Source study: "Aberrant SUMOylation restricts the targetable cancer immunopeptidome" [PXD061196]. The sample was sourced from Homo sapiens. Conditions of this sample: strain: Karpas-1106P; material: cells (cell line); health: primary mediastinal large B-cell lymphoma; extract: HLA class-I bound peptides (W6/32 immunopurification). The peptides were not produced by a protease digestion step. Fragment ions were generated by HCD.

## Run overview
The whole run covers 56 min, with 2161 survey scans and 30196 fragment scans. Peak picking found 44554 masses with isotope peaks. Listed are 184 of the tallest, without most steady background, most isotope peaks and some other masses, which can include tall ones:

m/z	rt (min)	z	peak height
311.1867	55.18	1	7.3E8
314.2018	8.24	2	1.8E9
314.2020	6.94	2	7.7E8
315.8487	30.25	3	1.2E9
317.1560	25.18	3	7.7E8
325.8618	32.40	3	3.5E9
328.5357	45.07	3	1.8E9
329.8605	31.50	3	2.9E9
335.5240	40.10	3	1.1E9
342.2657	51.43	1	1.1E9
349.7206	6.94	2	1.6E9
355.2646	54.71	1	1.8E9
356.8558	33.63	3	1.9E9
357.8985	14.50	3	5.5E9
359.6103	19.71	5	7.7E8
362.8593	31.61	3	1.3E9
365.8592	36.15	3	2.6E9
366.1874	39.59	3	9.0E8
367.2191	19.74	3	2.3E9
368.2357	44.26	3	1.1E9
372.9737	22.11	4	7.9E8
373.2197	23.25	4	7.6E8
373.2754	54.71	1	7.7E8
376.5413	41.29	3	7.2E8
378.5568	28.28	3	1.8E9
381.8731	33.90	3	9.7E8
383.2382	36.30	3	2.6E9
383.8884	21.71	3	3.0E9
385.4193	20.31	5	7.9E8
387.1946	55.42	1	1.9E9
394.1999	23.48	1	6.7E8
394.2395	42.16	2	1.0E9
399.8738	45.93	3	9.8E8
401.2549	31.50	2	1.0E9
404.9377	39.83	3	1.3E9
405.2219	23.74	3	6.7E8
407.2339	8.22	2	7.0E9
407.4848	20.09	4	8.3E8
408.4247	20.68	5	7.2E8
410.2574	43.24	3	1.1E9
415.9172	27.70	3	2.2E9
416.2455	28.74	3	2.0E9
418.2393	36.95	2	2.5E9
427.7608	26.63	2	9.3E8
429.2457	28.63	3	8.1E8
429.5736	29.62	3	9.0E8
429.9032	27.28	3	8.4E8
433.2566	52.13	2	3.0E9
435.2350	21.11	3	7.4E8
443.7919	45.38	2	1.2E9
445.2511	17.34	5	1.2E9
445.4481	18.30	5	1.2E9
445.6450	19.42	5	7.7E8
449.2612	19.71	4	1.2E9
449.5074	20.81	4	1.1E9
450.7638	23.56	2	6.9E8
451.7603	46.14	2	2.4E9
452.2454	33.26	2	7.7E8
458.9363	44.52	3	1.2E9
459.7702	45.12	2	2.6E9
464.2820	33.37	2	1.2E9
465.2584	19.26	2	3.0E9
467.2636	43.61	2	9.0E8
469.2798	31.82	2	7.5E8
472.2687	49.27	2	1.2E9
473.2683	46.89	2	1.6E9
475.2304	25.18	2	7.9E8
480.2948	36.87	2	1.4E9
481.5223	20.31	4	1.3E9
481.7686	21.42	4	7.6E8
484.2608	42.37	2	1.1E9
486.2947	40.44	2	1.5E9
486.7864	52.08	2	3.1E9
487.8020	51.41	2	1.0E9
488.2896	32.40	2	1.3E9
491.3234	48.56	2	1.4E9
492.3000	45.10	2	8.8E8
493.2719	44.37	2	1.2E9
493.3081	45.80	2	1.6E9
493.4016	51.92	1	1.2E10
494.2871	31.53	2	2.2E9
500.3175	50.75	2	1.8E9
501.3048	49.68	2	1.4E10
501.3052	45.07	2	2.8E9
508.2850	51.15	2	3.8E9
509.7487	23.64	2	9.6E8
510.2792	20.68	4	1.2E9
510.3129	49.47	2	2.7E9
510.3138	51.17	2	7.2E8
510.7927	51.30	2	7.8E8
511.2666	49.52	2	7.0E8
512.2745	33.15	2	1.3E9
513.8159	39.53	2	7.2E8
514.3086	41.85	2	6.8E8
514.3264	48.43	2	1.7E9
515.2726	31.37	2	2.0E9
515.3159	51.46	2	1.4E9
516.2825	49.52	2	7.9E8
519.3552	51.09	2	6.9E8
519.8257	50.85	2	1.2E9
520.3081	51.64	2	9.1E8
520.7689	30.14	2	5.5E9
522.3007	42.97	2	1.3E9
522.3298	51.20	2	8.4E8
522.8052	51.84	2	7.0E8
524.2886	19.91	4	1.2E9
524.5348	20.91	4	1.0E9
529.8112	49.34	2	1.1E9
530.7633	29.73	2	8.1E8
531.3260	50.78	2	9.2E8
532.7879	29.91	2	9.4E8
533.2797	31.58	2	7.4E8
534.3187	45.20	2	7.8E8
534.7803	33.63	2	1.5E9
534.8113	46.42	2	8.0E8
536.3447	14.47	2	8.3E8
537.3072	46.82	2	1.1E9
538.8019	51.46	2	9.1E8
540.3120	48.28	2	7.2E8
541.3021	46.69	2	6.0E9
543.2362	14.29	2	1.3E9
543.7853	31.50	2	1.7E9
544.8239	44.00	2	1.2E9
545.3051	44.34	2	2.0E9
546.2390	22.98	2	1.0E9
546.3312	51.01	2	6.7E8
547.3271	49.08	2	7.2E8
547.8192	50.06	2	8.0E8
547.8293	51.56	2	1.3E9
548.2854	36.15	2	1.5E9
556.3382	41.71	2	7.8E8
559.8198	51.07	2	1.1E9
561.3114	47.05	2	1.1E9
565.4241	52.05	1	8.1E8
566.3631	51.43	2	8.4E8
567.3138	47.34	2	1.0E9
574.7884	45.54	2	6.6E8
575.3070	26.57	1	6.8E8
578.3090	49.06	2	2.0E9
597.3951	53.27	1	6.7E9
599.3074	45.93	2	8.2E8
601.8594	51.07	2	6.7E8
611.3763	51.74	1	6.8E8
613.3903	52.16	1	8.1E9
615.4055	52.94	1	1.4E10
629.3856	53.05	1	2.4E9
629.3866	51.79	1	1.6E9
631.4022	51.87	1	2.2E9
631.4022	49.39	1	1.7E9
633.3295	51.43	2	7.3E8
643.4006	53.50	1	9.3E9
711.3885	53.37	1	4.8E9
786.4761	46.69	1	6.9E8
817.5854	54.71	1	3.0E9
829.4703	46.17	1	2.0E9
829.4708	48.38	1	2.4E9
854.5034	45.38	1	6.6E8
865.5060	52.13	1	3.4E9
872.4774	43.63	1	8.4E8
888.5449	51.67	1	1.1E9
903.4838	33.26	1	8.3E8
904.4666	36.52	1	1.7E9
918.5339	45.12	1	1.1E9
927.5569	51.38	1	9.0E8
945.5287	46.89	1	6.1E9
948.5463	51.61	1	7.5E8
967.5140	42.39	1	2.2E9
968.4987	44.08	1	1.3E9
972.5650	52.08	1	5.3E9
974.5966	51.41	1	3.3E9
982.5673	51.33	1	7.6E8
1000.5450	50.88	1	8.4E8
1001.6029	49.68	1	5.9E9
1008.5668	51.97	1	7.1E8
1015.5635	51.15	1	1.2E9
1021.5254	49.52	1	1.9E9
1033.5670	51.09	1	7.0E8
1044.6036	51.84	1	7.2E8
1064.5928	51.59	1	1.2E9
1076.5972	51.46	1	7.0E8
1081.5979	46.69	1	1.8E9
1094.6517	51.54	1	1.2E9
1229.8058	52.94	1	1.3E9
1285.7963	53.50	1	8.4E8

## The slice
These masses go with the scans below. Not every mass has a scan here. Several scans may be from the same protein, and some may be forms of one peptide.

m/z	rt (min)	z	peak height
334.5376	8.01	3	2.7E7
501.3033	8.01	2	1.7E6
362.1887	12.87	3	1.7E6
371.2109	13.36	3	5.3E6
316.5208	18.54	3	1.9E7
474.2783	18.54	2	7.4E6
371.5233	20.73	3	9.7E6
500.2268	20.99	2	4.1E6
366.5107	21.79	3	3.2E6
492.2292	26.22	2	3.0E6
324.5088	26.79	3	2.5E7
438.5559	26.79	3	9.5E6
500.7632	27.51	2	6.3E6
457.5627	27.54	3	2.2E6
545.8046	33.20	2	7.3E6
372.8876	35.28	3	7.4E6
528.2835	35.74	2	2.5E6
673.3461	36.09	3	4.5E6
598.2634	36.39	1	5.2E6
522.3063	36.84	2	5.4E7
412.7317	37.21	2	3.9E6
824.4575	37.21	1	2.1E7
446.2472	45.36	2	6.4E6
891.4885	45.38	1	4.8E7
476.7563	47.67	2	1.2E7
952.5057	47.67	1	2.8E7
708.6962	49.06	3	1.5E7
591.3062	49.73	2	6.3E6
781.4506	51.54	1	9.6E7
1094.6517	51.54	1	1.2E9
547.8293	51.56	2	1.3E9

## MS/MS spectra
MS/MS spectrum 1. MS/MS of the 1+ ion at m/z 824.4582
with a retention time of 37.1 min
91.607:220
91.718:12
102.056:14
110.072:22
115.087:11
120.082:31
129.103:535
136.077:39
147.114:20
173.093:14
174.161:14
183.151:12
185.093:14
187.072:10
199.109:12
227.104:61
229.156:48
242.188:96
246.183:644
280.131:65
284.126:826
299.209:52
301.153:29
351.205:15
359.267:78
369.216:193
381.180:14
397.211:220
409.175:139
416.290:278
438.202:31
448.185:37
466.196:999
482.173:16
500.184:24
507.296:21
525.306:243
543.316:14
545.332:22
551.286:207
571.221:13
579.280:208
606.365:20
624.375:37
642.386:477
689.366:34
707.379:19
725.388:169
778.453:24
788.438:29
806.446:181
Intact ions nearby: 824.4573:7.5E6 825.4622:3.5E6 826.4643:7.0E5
Top hit: (pyro)-QAPEGLKV [0.99]
Protein: Zinc finger protein 609 (ZNF609, O15014)
Ion assignments: [(246.18, "y2"), (359.27, "y3"), (416.29, "y4"), (545.33, "y5"), (642.39, "y6"), (280.13, "b3"), (409.18, "b4"), (466.20, "b5"), (579.28, "b6"), (707.38, "b7"), (624.38, "y6-H2O"), (448.19, "b5-H2O"), (689.37, "b7-H2O"), (381.18, "a4"), (438.20, "a5"), (551.29, "a6"), (806.45, "prec-H2O"), (187.07, "int. EG"), (199.11, "int. PE-CO"), (227.10, "int. PE"), (242.19, "int. LK"), (284.13, "int. PEG"), (299.21, "int. GLK"), (397.21, "int. PEGL"), (525.31, "int. PEGLK"), (102.06, "imm. E")]

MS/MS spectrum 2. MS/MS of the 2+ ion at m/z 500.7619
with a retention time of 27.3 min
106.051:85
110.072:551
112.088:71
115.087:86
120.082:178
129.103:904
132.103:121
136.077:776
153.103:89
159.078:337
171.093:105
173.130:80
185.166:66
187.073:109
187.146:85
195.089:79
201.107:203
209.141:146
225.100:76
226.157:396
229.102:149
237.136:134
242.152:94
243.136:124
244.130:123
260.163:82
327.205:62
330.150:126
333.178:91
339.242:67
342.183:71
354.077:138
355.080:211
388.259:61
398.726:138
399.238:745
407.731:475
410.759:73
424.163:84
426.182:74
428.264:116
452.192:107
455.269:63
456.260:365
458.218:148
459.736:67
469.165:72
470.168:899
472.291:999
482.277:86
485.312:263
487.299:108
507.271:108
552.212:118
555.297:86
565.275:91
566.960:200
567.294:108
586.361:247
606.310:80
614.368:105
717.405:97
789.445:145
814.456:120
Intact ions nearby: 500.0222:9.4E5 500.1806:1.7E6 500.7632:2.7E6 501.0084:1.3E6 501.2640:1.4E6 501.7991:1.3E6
Top hit: DAPMTPKQI [0.99]
Protein: Polycomb group protein ASXL1 (ASXL1, Q8IXJ9)
Ion assignments: [(132.10, "y1"), (260.16, "y2"), (388.26, "y3"), (485.31, "y4"), (586.36, "y5"), (717.41, "y6"), (814.46, "y7"), (407.73, "y7(2+)"), (187.07, "b2"), (242.15, "y2-H2O"), (243.14, "y2-NH3"), (398.73, "y7-H2O(2+)"), (159.08, "a2")]

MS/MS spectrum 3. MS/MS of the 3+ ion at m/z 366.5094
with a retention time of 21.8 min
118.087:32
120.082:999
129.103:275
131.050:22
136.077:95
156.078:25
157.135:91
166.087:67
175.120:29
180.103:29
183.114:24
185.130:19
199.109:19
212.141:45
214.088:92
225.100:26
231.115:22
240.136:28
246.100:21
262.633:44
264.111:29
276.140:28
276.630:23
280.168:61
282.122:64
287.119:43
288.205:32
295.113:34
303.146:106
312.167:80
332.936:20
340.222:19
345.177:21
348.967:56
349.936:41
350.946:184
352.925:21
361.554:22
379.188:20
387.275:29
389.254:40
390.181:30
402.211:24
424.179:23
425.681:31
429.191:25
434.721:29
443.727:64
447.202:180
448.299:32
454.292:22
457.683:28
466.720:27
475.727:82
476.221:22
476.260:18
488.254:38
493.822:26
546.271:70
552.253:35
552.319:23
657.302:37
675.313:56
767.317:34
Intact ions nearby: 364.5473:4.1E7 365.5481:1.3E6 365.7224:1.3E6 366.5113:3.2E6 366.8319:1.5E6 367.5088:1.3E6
Top hit: FM(ox)KEVGSHF [0.99]
Protein: Sterol O-acyltransferase 1 (SOAT1, P35610)
Ion assignments: [(166.09, "y1"), (303.15, "y2"), (390.18, "y3"), (447.20, "y4"), (546.27, "y5"), (675.31, "y6"), (402.21, "y7(2+)"), (475.73, "y8(2+)"), (295.11, "b2"), (552.25, "b4"), (276.63, "b4(2+)"), (466.72, "b8(2+)"), (429.19, "y4-H2O"), (657.30, "y6-H2O"), (443.73, "y8-CH4SO(2+)"), (231.12, "b2-CH4SO"), (488.25, "b4-CH4SO"), (345.18, "prec-CH4SO(3+)"), (225.10, "int. SH"), (264.11, "int. GSH-H2O"), (276.14, "int. M(ox)K"), (282.12, "int. GSH"), (120.08, "imm. F")]

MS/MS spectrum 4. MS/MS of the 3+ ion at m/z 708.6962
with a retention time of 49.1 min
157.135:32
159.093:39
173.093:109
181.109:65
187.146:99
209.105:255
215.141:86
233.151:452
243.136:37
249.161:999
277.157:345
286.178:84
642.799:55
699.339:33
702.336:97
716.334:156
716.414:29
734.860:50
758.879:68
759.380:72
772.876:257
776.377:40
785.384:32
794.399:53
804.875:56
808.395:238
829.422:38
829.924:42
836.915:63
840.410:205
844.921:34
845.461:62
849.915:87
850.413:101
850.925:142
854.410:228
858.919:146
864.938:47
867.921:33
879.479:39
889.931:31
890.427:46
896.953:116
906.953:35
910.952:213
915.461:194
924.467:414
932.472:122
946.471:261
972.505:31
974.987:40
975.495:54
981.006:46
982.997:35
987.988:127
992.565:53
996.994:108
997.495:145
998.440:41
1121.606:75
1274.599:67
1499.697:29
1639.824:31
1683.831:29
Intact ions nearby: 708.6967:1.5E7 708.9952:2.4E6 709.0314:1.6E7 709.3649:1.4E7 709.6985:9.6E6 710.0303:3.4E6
Top hit: no reliable match

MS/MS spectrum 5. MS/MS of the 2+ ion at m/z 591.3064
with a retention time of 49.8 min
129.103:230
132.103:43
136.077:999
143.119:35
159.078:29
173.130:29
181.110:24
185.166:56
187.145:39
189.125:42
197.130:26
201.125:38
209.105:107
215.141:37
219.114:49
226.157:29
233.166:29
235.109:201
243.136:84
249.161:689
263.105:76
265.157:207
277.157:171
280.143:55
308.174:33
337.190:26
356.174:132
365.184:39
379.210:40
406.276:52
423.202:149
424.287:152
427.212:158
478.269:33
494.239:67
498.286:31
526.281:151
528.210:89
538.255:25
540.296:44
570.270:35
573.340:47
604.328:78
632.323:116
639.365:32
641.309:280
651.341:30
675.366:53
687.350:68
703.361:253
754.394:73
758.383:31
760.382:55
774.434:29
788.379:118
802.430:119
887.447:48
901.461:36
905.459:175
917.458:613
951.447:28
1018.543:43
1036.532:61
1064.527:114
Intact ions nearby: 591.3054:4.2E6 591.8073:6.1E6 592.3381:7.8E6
Top hit: YLFAHAVDFV [0.99]
Protein: Pre-rRNA-processing protein TSR1 homolog (TSR1, Q2NL82)
Ion assignments: [(265.16, "y2"), (687.35, "y6"), (758.38, "y7"), (905.46, "y8"), (1018.54, "y9"), (277.16, "b2"), (632.32, "b5"), (703.36, "b6"), (802.43, "b7"), (917.46, "b8"), (1064.53, "b9"), (887.45, "y8-H2O"), (249.16, "a2"), (604.33, "a5"), (675.37, "a6"), (774.43, "a7"), (1036.53, "a9"), (181.11, "int. AH-CO"), (209.11, "int. AH"), (219.11, "int. FA"), (235.11, "int. DF-CO"), (263.11, "int. DF"), (280.14, "int. AHA"), (308.17, "int. HAV"), (356.17, "int. FAH"), (379.21, "int. AHAV"), (423.20, "int. HAVD"), (427.21, "int. FAHA"), (136.08, "imm. Y")]

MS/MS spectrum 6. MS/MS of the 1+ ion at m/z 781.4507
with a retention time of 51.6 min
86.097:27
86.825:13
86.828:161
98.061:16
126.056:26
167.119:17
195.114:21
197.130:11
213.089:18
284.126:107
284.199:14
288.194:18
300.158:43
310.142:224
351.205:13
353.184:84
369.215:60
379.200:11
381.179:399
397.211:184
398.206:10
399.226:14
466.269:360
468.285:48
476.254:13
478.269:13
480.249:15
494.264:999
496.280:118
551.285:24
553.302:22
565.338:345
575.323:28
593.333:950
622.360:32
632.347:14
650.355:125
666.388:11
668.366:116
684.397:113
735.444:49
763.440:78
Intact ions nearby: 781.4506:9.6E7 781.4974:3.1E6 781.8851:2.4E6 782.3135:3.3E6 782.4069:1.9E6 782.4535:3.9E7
Top hit: PPDALVGL [0.99]
Protein: Protein transport protein Sec23B (SEC23B, Q15437)
Ion assignments: [(288.19, "y3"), (684.40, "y7"), (195.11, "b2"), (310.14, "b3"), (381.18, "b4"), (494.26, "b5"), (593.33, "b6"), (650.36, "b7"), (666.39, "y7-H2O"), (476.25, "b5-H2O"), (575.32, "b6-H2O"), (632.35, "b7-H2O"), (167.12, "a2"), (353.18, "a4"), (466.27, "a5"), (565.34, "a6"), (622.36, "a7"), (763.44, "prec-H2O"), (213.09, "int. PD"), (284.13, "int. PDA"), (284.20, "int. ALV"), (300.16, "int. DAL"), (397.21, "int. PDAL"), (399.23, "int. DALV"), (496.28, "int. PDALV"), (553.30, "int. PDALVG"), (86.10, "imm. L/I")]

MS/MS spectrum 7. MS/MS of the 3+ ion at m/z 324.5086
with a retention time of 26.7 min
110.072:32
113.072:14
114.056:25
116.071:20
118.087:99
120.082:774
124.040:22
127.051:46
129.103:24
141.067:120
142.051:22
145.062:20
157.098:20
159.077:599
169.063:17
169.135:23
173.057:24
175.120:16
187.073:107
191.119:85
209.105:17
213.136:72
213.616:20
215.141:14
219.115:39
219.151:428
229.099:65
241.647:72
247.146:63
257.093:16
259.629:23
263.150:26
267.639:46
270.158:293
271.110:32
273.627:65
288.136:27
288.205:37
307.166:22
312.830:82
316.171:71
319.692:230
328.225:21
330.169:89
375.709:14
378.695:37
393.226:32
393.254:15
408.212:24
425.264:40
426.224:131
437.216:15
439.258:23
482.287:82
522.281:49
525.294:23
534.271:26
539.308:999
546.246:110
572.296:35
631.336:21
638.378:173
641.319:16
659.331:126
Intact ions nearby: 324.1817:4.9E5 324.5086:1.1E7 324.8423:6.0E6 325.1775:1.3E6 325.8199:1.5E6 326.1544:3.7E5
Top hit: DAFVGGHRI [0.99]
Protein: Phospholipid-transporting ATPase ABCA3 (ABCA3, Q99758)
Ion assignments: [(288.21, "y2"), (425.26, "y3"), (213.14, "y3(2+)"), (482.29, "y4"), (241.65, "y4(2+)"), (539.31, "y5"), (270.16, "y5(2+)"), (638.38, "y6"), (319.69, "y6(2+)"), (393.23, "y7(2+)"), (187.07, "b2"), (522.28, "y5-NH3"), (169.06, "b2-H2O"), (159.08, "a2"), (129.10, "int. VG-CO"), (157.10, "int. VG"), (191.12, "int. AF-CO"), (219.12, "int. AF"), (219.15, "int. FV-CO"), (247.15, "int. FV"), (408.21, "int. GGHR"), (110.07, "imm. H"), (120.08, "imm. F")]

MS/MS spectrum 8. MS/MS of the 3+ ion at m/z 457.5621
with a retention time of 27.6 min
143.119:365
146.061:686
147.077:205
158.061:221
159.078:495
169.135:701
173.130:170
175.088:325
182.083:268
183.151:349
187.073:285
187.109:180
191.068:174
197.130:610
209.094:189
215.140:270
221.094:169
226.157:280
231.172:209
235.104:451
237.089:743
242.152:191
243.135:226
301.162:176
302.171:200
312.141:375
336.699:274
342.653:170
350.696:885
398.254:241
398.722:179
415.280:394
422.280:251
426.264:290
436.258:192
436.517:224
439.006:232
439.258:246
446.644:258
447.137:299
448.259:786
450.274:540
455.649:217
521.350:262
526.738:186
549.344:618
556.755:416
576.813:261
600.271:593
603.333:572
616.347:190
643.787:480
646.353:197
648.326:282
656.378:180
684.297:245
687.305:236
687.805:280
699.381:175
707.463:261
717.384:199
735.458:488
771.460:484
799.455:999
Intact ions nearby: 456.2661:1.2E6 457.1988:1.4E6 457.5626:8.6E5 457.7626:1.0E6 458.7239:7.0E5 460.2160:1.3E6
Top hit: PRDAEDAVRGLDG [0.90]
Protein: Serine/arginine-rich splicing factor 7 (SRSF7, Q16629)
Ion assignments: [(191.07, "y2"), (616.35, "y6"), (684.30, "b6"), (342.65, "b6(2+)"), (648.33, "b12(2+)")]

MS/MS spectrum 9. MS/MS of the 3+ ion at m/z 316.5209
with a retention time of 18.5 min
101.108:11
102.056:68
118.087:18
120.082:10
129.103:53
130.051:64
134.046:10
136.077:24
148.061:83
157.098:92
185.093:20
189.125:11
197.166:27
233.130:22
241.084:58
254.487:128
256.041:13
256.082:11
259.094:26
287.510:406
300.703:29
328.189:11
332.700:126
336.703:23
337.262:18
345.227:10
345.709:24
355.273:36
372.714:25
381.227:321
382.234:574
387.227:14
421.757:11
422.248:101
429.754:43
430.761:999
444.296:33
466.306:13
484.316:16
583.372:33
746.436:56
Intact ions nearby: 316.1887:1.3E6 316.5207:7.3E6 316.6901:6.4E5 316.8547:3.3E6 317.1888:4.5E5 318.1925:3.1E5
Top hit: SPYRVRAV [0.99]
Protein: Filamin-A (FLNA, P21333)
Ion assignments: [(118.09, "y1"), (189.13, "y2"), (345.23, "y3"), (444.30, "y4"), (300.70, "y5(2+)"), (382.23, "y6(2+)"), (430.76, "y7(2+)"), (287.51, "y7(3+)"), (185.09, "b2"), (583.37, "y5-NH3"), (746.44, "y6-NH3"), (422.25, "y7-NH3(2+)"), (157.10, "a2"), (136.08, "imm. Y")]

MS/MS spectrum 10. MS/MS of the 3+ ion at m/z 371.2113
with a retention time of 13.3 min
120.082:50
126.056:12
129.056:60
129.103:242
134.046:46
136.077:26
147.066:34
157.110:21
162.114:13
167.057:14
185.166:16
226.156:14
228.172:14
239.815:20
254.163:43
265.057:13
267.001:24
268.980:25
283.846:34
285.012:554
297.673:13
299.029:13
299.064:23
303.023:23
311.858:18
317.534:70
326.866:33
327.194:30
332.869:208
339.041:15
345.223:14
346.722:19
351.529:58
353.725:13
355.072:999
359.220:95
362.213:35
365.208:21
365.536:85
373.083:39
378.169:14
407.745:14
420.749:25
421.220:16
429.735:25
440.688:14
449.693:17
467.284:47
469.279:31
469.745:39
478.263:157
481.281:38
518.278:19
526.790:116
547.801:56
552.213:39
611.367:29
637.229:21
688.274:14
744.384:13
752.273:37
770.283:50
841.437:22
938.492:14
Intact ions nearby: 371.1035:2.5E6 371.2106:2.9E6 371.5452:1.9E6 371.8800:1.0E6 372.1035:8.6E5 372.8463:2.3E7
Top hit: RPPARRPFD [0.99]
Protein: Serine/arginine-rich splicing factor 7 (SRSF7, Q16629)
Ion assignments: [(134.05, "y1"), (378.17, "y3"), (429.74, "y7(2+)"), (478.26, "y8(2+)"), (254.16, "b2"), (744.38, "y6-NH3"), (841.44, "y7-NH3"), (421.22, "y7-NH3(2+)"), (938.49, "y8-NH3"), (469.75, "y8-NH3(2+)"), (359.22, "b6-NH3(2+)"), (407.75, "b7-NH3(2+)"), (481.28, "b8-NH3(2+)"), (365.21, "prec-H2O(3+)"), (365.54, "prec-NH3(3+)"), (120.08, "imm. F")]

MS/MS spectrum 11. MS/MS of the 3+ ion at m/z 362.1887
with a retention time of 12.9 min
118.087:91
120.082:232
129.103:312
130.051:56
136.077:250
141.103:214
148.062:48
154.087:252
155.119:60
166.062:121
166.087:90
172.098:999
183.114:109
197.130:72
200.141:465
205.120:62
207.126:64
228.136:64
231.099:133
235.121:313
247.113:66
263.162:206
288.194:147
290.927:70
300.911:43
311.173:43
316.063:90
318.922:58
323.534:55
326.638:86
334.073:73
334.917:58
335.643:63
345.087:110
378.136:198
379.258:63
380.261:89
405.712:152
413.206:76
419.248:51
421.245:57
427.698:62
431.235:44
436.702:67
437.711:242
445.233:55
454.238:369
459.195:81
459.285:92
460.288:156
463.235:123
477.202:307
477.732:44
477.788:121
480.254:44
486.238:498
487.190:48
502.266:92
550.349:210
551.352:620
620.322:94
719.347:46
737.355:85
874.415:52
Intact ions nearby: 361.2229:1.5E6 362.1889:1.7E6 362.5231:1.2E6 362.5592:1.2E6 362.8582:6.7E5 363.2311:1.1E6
Top hit: LPHEQKM(ox)SV [0.90]
Protein: Pre-rRNA-processing protein TSR1 homolog (TSR1, Q2NL82)
Ion assignments: [(118.09, "y1"), (205.12, "y2"), (480.25, "y4"), (737.36, "y6"), (874.42, "y7"), (437.71, "y7(2+)"), (486.24, "y8(2+)"), (719.35, "y6-H2O"), (405.71, "y7-CH4SO(2+)"), (454.24, "y8-CH4SO(2+)")]

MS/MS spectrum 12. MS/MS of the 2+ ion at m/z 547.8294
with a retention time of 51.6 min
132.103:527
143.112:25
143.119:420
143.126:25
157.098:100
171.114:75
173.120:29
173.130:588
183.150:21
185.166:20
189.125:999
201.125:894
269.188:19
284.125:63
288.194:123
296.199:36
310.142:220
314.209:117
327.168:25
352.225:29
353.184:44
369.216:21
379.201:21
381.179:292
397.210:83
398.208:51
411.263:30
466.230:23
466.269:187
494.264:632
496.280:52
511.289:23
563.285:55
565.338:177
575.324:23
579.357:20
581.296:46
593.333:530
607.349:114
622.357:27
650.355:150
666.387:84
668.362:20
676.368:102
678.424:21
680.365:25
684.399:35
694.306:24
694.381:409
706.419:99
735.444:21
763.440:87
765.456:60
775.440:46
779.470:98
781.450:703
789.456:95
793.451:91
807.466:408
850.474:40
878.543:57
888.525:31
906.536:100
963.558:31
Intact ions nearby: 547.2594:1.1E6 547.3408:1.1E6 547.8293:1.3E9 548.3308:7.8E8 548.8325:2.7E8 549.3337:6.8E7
Relative to scan 6, this peptide measures about 313.20 Da heavier. Recurring here: that scan's y3 and y7. Moved by the same mass: scan 6's b4 to 694.38 (b7 here), b5 to 807.47 (b8 here), b6 to 906.54 (b9 here), b7 to 963.56 (b10 here).
Top hit: SLLPPDALVGL [0.99]
Protein: Protein transport protein Sec23B (SEC23B, Q15437)
Ion assignments: [(132.10, "y1"), (189.13, "y2"), (288.19, "y3"), (684.40, "y7"), (781.45, "y8"), (201.13, "b2"), (314.21, "b3"), (411.26, "b4"), (694.38, "b7"), (807.47, "b8"), (906.54, "b9"), (963.56, "b10"), (171.11, "y2-H2O"), (666.39, "y7-H2O"), (763.44, "y8-H2O"), (296.20, "b3-H2O"), (676.37, "b7-H2O"), (789.46, "b8-H2O"), (888.53, "b9-H2O"), (173.13, "a2"), (779.47, "a8"), (878.54, "a9"), (157.10, "int. VG"), (284.13, "int. PDA"), (310.14, "int. PPD"), (381.18, "int. PPDA"), (397.21, "int. PDAL"), (494.26, "int. PPDAL"), (496.28, "int. PDALV"), (593.33, "int. PPDALV")]

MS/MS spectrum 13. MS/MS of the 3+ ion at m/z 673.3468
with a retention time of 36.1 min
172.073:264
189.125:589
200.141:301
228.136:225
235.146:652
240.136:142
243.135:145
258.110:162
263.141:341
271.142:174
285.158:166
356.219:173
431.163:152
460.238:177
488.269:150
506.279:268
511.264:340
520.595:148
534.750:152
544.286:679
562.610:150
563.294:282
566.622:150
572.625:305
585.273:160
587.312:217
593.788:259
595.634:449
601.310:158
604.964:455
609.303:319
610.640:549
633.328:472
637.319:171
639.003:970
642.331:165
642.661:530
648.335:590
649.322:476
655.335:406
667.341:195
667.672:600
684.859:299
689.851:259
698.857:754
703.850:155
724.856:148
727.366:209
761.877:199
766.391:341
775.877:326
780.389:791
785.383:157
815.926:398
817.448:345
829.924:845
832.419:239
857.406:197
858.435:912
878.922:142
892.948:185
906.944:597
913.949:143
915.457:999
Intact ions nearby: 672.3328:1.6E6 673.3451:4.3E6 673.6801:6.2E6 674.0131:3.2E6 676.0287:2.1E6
Top hit: (ac)-SRYGRYGGETKVYVGNLG [0.90]
Protein: Serine/arginine-rich splicing factor 7 (SRSF7, Q16629)
Ion assignments: [(189.13, "y2"), (534.75, "b9(2+)"), (585.27, "b10(2+)"), (649.32, "b11(2+)"), (698.86, "b12(2+)"), (780.39, "b13(2+)"), (829.92, "b14(2+)"), (858.44, "b15(2+)"), (915.46, "b16(2+)"), (285.16, "y3-H2O"), (689.85, "b12-H2O(2+)"), (906.94, "b16-NH3(2+)"), (667.34, "prec-H2O(3+)"), (667.67, "prec-NH3(3+)"), (271.14, "int. VGN")]

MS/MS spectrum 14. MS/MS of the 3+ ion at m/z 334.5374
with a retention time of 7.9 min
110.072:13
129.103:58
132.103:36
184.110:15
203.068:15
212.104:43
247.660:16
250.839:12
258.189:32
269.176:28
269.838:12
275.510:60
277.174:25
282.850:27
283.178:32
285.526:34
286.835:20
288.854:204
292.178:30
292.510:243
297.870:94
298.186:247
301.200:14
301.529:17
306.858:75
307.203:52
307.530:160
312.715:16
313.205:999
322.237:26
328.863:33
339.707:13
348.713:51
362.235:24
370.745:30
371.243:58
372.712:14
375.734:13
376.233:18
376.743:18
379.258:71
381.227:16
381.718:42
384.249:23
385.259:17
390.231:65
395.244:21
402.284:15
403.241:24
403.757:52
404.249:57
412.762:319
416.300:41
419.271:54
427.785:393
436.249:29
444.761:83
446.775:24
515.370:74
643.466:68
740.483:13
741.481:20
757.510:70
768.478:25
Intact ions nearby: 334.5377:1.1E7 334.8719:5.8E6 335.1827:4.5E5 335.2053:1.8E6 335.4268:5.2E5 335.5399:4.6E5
Top hit: M(ox)PNKVRKI [0.99]
Protein: Double-stranded RNA-specific adenosine deaminase (ADAR, P55265)
Ion assignments: [(132.10, "y1"), (416.30, "y3"), (515.37, "y4"), (258.19, "y4(2+)"), (643.47, "y5"), (322.24, "y5(2+)"), (757.51, "y6"), (379.26, "y6(2+)"), (427.79, "y7(2+)"), (285.53, "y7(3+)"), (740.48, "y6-NH3"), (370.75, "y6-NH3(2+)"), (419.27, "y7-NH3(2+)"), (313.21, "prec-CH4SO(3+)"), (328.86, "prec-NH3(3+)")]

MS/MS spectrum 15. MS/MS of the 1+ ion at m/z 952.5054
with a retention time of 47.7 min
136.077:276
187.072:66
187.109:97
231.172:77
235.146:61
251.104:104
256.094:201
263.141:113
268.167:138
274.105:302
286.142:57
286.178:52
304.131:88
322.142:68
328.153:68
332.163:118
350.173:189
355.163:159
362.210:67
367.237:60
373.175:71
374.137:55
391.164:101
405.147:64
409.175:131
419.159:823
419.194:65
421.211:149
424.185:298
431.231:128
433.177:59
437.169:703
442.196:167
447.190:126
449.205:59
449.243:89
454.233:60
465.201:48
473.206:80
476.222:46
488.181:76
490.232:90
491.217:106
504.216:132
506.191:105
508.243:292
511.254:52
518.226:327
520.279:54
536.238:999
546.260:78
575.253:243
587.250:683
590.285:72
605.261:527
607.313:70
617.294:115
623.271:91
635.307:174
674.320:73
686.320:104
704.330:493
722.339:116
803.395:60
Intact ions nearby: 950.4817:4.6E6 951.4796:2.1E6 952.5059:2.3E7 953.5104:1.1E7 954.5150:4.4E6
Top hit: DASYVVSVI [0.99]
Protein: Ubiquitin-protein ligase E3C (UBE3C, Q15386)
Ion assignments: [(231.17, "y2"), (187.07, "b2"), (274.11, "b3"), (437.17, "b4"), (536.24, "b5"), (635.31, "b6"), (722.34, "b7"), (419.16, "b4-H2O"), (518.23, "b5-H2O"), (617.29, "b6-H2O"), (704.33, "b7-H2O"), (803.40, "b8-H2O"), (409.18, "a4"), (508.24, "a5"), (607.31, "a6"), (187.11, "int. VS"), (235.15, "int. YV-CO"), (251.10, "int. SY"), (263.14, "int. YV"), (268.17, "int. VVS-H2O"), (286.18, "int. VVS"), (304.13, "int. ASY-H2O"), (322.14, "int. ASY"), (332.16, "int. SYV-H2O"), (350.17, "int. SYV"), (362.21, "int. YVV"), (421.21, "int. ASYV"), (449.24, "int. SYVV"), (136.08, "imm. Y")]

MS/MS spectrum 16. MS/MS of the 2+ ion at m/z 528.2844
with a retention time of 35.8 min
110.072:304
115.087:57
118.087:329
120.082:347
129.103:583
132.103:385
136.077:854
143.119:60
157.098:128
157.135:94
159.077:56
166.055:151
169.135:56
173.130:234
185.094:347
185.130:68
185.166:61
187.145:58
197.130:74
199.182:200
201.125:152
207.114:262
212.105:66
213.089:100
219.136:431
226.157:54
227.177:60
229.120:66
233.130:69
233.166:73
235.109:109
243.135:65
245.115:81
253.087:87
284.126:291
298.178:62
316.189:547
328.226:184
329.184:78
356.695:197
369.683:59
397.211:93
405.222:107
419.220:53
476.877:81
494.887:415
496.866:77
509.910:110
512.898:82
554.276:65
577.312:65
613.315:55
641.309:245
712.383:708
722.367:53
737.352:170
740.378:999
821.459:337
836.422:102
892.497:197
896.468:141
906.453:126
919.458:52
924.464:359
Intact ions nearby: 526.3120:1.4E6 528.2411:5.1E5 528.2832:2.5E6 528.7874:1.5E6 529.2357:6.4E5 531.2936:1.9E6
Top hit: YAYRSVPSI [0.99]
Protein: Lysine-specific demethylase 4C (KDM4C, Q9H3R0)
Ion assignments: [(132.10, "y1"), (219.14, "y2"), (316.19, "y3"), (821.46, "y7"), (892.50, "y8"), (235.11, "b2"), (554.28, "b4"), (641.31, "b5"), (740.38, "b6"), (419.22, "b7(2+)"), (924.46, "b8"), (201.13, "y2-H2O"), (298.18, "y3-H2O"), (722.37, "b6-H2O"), (906.45, "b8-H2O"), (207.11, "a2"), (613.32, "a5"), (712.38, "a6"), (896.47, "a8"), (157.10, "int. PS-CO"), (169.14, "int. VP-CO"), (185.09, "int. PS"), (197.13, "int. VP"), (136.08, "imm. Y")]

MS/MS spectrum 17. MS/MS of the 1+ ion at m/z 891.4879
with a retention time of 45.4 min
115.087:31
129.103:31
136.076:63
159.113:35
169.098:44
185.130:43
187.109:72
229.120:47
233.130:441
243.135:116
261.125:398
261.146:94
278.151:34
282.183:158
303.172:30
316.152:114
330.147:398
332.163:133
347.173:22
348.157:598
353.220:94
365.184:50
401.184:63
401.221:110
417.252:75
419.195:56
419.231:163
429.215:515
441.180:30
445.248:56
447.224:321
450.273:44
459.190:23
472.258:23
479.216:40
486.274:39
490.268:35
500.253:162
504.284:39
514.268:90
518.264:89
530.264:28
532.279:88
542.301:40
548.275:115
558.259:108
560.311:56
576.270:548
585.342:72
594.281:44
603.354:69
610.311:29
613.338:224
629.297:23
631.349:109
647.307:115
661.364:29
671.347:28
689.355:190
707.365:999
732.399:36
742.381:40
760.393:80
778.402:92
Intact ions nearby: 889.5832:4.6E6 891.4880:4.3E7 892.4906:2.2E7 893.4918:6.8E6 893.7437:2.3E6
Top hit: IAPYSVEI [0.95]
Protein: DNA-dependent protein kinase catalytic subunit (PRKDC, P78527)
Ion assignments: [(261.15, "y2"), (610.31, "y5"), (707.37, "y6"), (778.40, "y7"), (185.13, "b2"), (282.18, "b3"), (445.25, "b4"), (532.28, "b5"), (631.35, "b6"), (760.39, "b7"), (243.14, "y2-H2O"), (689.36, "y6-H2O"), (514.27, "b5-H2O"), (613.34, "b6-H2O"), (742.38, "b7-H2O"), (417.25, "a4"), (504.28, "a5"), (603.35, "a6"), (732.40, "a7"), (316.15, "int. SVE"), (330.15, "int. PYS-H2O"), (332.16, "int. APY"), (348.16, "int. PYS"), (419.20, "int. APYS"), (447.22, "int. PYSV"), (479.22, "int. YSVE"), (576.27, "int. PYSVE"), (136.08, "imm. Y")]

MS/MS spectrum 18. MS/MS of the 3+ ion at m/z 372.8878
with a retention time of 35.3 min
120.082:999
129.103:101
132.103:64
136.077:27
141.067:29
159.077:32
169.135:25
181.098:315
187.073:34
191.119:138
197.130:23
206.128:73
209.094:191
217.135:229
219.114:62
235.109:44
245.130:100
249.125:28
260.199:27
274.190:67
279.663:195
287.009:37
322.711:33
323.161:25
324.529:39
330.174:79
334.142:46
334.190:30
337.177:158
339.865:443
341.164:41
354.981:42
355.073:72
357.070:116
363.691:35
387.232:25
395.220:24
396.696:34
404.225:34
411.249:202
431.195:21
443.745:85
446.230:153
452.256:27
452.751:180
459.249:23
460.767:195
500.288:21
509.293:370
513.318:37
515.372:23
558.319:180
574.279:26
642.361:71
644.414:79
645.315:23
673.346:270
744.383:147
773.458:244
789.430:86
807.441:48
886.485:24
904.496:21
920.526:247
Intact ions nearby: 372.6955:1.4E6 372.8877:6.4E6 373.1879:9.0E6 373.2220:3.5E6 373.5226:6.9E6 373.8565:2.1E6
Top hit: VPFEERVKI [0.99]
Protein: Ubiquitin-protein ligase E3C (UBE3C, Q15386)
Ion assignments: [(132.10, "y1"), (260.20, "y2"), (515.37, "y4"), (644.41, "y5"), (322.71, "y5(2+)"), (773.46, "y6"), (387.23, "y6(2+)"), (920.53, "y7"), (460.77, "y7(2+)"), (509.29, "y8(2+)"), (339.87, "y8(3+)"), (197.13, "b2"), (452.26, "y7-NH3(2+)"), (500.29, "y8-H2O(2+)"), (169.14, "a2"), (513.32, "int. ERVK"), (120.08, "imm. F")]

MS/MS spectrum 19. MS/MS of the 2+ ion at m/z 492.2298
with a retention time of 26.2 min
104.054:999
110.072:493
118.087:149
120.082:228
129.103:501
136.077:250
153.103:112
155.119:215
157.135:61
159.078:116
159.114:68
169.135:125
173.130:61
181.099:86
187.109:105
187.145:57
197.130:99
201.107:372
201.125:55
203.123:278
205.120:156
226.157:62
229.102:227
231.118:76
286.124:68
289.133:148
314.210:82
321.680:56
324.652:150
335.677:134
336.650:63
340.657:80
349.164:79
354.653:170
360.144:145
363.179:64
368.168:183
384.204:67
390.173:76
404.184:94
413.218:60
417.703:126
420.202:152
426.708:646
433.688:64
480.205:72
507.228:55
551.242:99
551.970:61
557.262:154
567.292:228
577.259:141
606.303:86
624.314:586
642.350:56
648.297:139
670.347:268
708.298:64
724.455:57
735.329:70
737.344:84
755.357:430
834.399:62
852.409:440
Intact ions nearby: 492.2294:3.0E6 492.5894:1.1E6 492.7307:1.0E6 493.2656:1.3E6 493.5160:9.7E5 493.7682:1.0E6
Top hit: MPMGPGHASV [0.99]
Protein: Mastermind-like protein 1 (MAML1, Q92585)
Ion assignments: [(118.09, "y1"), (205.12, "y2"), (413.22, "y4"), (567.29, "y6"), (624.31, "y7"), (755.36, "y8"), (852.41, "y9"), (426.71, "y9(2+)"), (229.10, "b2"), (360.14, "b3"), (708.30, "b7"), (354.65, "b7(2+)"), (390.17, "b8(2+)"), (433.69, "b9(2+)"), (187.11, "y2-H2O"), (606.30, "y7-H2O"), (737.34, "y8-H2O"), (834.40, "y9-H2O"), (417.70, "y9-H2O(2+)"), (201.11, "a2"), (159.08, "int. AS"), (286.12, "int. PMG"), (349.16, "int. GPGH"), (363.18, "int. PGHA"), (577.26, "int. PMGPGH"), (104.05, "imm. M"), (110.07, "imm. H")]

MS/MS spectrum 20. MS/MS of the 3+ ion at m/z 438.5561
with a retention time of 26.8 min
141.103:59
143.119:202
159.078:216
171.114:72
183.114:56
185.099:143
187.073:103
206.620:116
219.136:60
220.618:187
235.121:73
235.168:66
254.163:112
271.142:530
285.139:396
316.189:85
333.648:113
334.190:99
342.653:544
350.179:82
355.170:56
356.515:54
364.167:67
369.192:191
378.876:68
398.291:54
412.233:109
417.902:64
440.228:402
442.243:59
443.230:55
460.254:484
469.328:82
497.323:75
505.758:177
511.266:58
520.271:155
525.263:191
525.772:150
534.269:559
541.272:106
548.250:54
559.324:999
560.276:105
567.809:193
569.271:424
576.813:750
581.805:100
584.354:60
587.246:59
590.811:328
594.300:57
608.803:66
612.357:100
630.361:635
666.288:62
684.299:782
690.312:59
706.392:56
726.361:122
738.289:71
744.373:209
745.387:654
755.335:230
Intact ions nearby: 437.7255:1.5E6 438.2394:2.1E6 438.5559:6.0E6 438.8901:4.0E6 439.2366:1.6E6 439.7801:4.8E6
Relative to scan 8, this peptide measures about 57.02 Da lighter. The peaks in common include scan 8's b6 and b6(2+). Moved by the same mass: that scan's y6 to 559.32 (y5 here).
Top hit: PRDAEDAVRGLD [0.99]
Protein: Serine/arginine-rich splicing factor 7 (SRSF7, Q16629)
Ion assignments: [(460.25, "y4"), (559.32, "y5"), (630.36, "y6"), (745.39, "y7"), (608.80, "y11(2+)"), (254.16, "b2"), (369.19, "b3"), (185.10, "b3(2+)"), (440.23, "b4"), (220.62, "b4(2+)"), (569.27, "b5"), (285.14, "b5(2+)"), (684.30, "b6"), (342.65, "b6(2+)"), (755.34, "b7"), (505.76, "b9(2+)"), (534.27, "b10(2+)"), (590.81, "b11(2+)"), (442.24, "y4-H2O"), (443.23, "y4-NH3"), (612.36, "y6-H2O"), (666.29, "b6-H2O"), (333.65, "b6-H2O(2+)"), (525.26, "b10-H2O(2+)"), (581.81, "b11-H2O(2+)"), (412.23, "a4"), (143.12, "int. AV-CO"), (159.08, "int. DA-CO"), (171.11, "int. AV"), (187.07, "int. DA")]

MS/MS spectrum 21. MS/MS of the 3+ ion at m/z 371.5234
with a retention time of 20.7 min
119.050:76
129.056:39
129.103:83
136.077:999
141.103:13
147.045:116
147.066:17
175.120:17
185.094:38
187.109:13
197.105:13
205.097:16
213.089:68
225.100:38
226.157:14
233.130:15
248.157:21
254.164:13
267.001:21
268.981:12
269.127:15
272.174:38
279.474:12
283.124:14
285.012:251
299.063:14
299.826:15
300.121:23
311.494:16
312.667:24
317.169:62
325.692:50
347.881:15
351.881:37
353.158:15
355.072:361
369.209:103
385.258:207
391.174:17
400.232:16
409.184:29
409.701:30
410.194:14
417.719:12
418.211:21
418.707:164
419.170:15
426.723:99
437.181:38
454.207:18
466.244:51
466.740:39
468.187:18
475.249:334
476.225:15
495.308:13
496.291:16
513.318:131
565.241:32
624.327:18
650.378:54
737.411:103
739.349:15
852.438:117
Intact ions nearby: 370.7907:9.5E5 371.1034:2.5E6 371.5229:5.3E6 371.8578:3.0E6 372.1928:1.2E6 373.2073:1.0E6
Top hit: YPDSHQPRI [0.99]
Protein: HCLS1-associated protein X-1 (HAX1, O00165)
Ion assignments: [(385.26, "y3"), (513.32, "y4"), (650.38, "y5"), (325.69, "y5(2+)"), (737.41, "y6"), (369.21, "y6(2+)"), (852.44, "y7"), (426.72, "y7(2+)"), (475.25, "y8(2+)"), (317.17, "y8(3+)"), (495.31, "y4-H2O"), (496.29, "y4-NH3"), (417.72, "y7-H2O(2+)"), (418.21, "y7-NH3(2+)"), (466.24, "y8-H2O(2+)"), (466.74, "y8-NH3(2+)"), (233.13, "a2"), (185.09, "int. PD-CO"), (197.11, "int. SH-CO"), (213.09, "int. PD"), (225.10, "int. SH"), (254.16, "int. PR"), (300.12, "int. PDS"), (353.16, "int. SHQ"), (437.18, "int. PDSH"), (468.19, "int. DSHQ"), (565.24, "int. PDSHQ"), (136.08, "imm. Y")]

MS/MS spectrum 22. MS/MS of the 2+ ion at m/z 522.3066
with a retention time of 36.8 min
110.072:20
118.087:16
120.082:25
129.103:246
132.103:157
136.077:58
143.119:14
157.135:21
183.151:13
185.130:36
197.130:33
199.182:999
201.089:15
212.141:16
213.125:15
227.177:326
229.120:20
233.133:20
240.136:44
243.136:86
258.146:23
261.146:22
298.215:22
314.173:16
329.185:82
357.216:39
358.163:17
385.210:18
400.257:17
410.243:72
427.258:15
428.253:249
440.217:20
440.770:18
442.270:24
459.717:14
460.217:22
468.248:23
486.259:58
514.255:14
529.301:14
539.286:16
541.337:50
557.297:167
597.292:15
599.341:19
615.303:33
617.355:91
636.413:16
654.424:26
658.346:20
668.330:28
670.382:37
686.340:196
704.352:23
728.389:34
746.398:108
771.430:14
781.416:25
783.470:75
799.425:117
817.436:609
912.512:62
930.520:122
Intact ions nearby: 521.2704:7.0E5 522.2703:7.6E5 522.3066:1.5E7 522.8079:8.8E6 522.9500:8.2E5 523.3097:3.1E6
Top hit: LLAEKVEEI [0.99]
Protein: Ubiquitin conjugation factor E4 B (UBE4B, O95155)
Ion assignments: [(132.10, "y1"), (261.15, "y2"), (617.36, "y5"), (746.40, "y6"), (817.44, "y7"), (930.52, "y8"), (227.18, "b2"), (298.22, "b3"), (427.26, "b4"), (654.42, "b6"), (783.47, "b7"), (912.51, "b8"), (243.14, "y2-H2O"), (599.34, "y5-H2O"), (728.39, "y6-H2O"), (799.43, "y7-H2O"), (636.41, "b6-H2O"), (199.18, "a2"), (157.14, "int. LA-CO"), (185.13, "int. LA"), (201.09, "int. AE"), (229.12, "int. VE"), (240.14, "int. EK-H2O"), (258.15, "int. EK"), (314.17, "int. LAE"), (329.19, "int. AEK"), (357.22, "int. EKV"), (358.16, "int. VEE"), (428.25, "int. AEKV"), (442.27, "int. LAEK"), (486.26, "int. EKVE")]

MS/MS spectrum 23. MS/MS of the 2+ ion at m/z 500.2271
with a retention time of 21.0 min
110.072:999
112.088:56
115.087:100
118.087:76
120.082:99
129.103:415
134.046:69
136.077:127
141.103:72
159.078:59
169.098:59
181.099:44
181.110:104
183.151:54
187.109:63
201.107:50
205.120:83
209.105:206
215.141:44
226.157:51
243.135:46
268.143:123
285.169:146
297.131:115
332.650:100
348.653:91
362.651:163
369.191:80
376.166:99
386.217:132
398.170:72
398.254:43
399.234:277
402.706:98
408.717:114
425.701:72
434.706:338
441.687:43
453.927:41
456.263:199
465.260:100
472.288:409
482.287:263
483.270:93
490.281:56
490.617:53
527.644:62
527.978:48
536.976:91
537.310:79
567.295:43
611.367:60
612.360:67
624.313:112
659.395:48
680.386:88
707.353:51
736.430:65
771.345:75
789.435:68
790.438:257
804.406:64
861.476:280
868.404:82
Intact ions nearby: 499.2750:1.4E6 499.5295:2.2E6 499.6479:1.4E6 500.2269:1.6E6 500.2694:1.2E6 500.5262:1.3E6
Compared with scan 19, the neutral mass is about 15.99 Da heavier. Shared peaks include scan 19's y1, y2, y6 and y7. Shifted by that mass, divided by the ion's charge: scan 19's b7(2+) to 362.65, b8(2+) to 398.17, b9(2+) to 441.69, y8 to 771.35, y9 to 868.40.
Top hit: MPM(ox)GPGHASV [0.99]
Protein: Mastermind-like protein 1 (MAML1, Q92585)
Ion assignments: [(118.09, "y1"), (205.12, "y2"), (567.30, "y6"), (624.31, "y7"), (771.35, "y8"), (868.40, "y9"), (434.71, "y9(2+)"), (362.65, "b7(2+)"), (398.17, "b8(2+)"), (441.69, "b9(2+)"), (187.11, "y2-H2O"), (707.35, "y8-CH4SO"), (804.41, "y9-CH4SO"), (402.71, "y9-CH4SO(2+)"), (425.70, "y9-H2O(2+)"), (201.11, "a2"), (110.07, "imm. H")]

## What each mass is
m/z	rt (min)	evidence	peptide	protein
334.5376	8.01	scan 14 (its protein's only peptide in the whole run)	M(ox)PNKVRKI	ADAR (rests on one peptide)
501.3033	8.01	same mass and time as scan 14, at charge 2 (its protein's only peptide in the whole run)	M(ox)PNKVRKI	ADAR (rests on one peptide)
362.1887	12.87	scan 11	LPHEQKM(ox)SV	TSR1
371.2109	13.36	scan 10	RPPARRPFD	SRSF7
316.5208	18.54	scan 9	SPYRVRAV	FLNA
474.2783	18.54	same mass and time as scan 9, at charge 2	SPYRVRAV	FLNA
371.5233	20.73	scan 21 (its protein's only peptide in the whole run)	YPDSHQPRI	HAX1 (rests on one peptide)
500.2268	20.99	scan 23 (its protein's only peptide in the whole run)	MPM(ox)GPGHASV	MAML1 (rests on one peptide)
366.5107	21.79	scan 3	FM(ox)KEVGSHF	SOAT1
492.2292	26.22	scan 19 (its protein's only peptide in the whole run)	MPMGPGHASV	MAML1 (rests on one peptide)
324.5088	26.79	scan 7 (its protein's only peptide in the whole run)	DAFVGGHRI	ABCA3 (rests on one peptide)
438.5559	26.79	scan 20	PRDAEDAVRGLD	SRSF7
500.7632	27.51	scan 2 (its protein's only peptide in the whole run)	DAPMTPKQI	ASXL1 (rests on one peptide)
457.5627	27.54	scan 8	PRDAEDAVRGLDG	SRSF7
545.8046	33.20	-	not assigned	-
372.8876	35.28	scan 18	VPFEERVKI	UBE3C
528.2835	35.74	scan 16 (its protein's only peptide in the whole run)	YAYRSVPSI	KDM4C (rests on one peptide)
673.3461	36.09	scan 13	(ac)-SRYGRYGGETKVYVGNLG	SRSF7
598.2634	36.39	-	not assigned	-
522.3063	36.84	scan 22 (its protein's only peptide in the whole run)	LLAEKVEEI	UBE4B (rests on one peptide)
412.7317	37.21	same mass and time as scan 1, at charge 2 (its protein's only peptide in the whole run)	(pyro)-QAPEGLKV	ZNF609 (rests on one peptide)
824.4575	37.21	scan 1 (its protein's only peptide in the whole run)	(pyro)-QAPEGLKV	ZNF609 (rests on one peptide)
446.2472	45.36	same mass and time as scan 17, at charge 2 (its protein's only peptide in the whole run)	IAPYSVEI	PRKDC (rests on one peptide)
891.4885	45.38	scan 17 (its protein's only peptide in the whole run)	IAPYSVEI	PRKDC (rests on one peptide)
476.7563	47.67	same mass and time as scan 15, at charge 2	DASYVVSVI	UBE3C
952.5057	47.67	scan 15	DASYVVSVI	UBE3C
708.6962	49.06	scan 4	not assigned	-
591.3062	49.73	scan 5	YLFAHAVDFV	TSR1
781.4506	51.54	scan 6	PPDALVGL	SEC23B
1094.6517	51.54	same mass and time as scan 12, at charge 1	SLLPPDALVGL	SEC23B
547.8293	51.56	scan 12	SLLPPDALVGL	SEC23B

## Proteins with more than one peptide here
- Scans 5 and 11: 2 peptides of Pre-rRNA-processing protein TSR1 homolog (TSR1, Q2NL82). These scans cover residues 252-261 and 585-593 of its 804 residues.
- Scans 6 and 12: 2 peptides of Protein transport protein Sec23B (SEC23B, Q15437). These scans cover residues 156-166 of its 767 residues.
- Scans 8, 10, 13 and 20: 4 peptides of Serine/arginine-rich splicing factor 7 (SRSF7, Q16629). These scans cover residues 2-19, 57-69 and 93-101 of its 238 residues.
- Scans 15 and 18: 2 peptides of Ubiquitin-protein ligase E3C (UBE3C, Q15386). These scans cover residues 187-195 and 693-701 of its 1083 residues.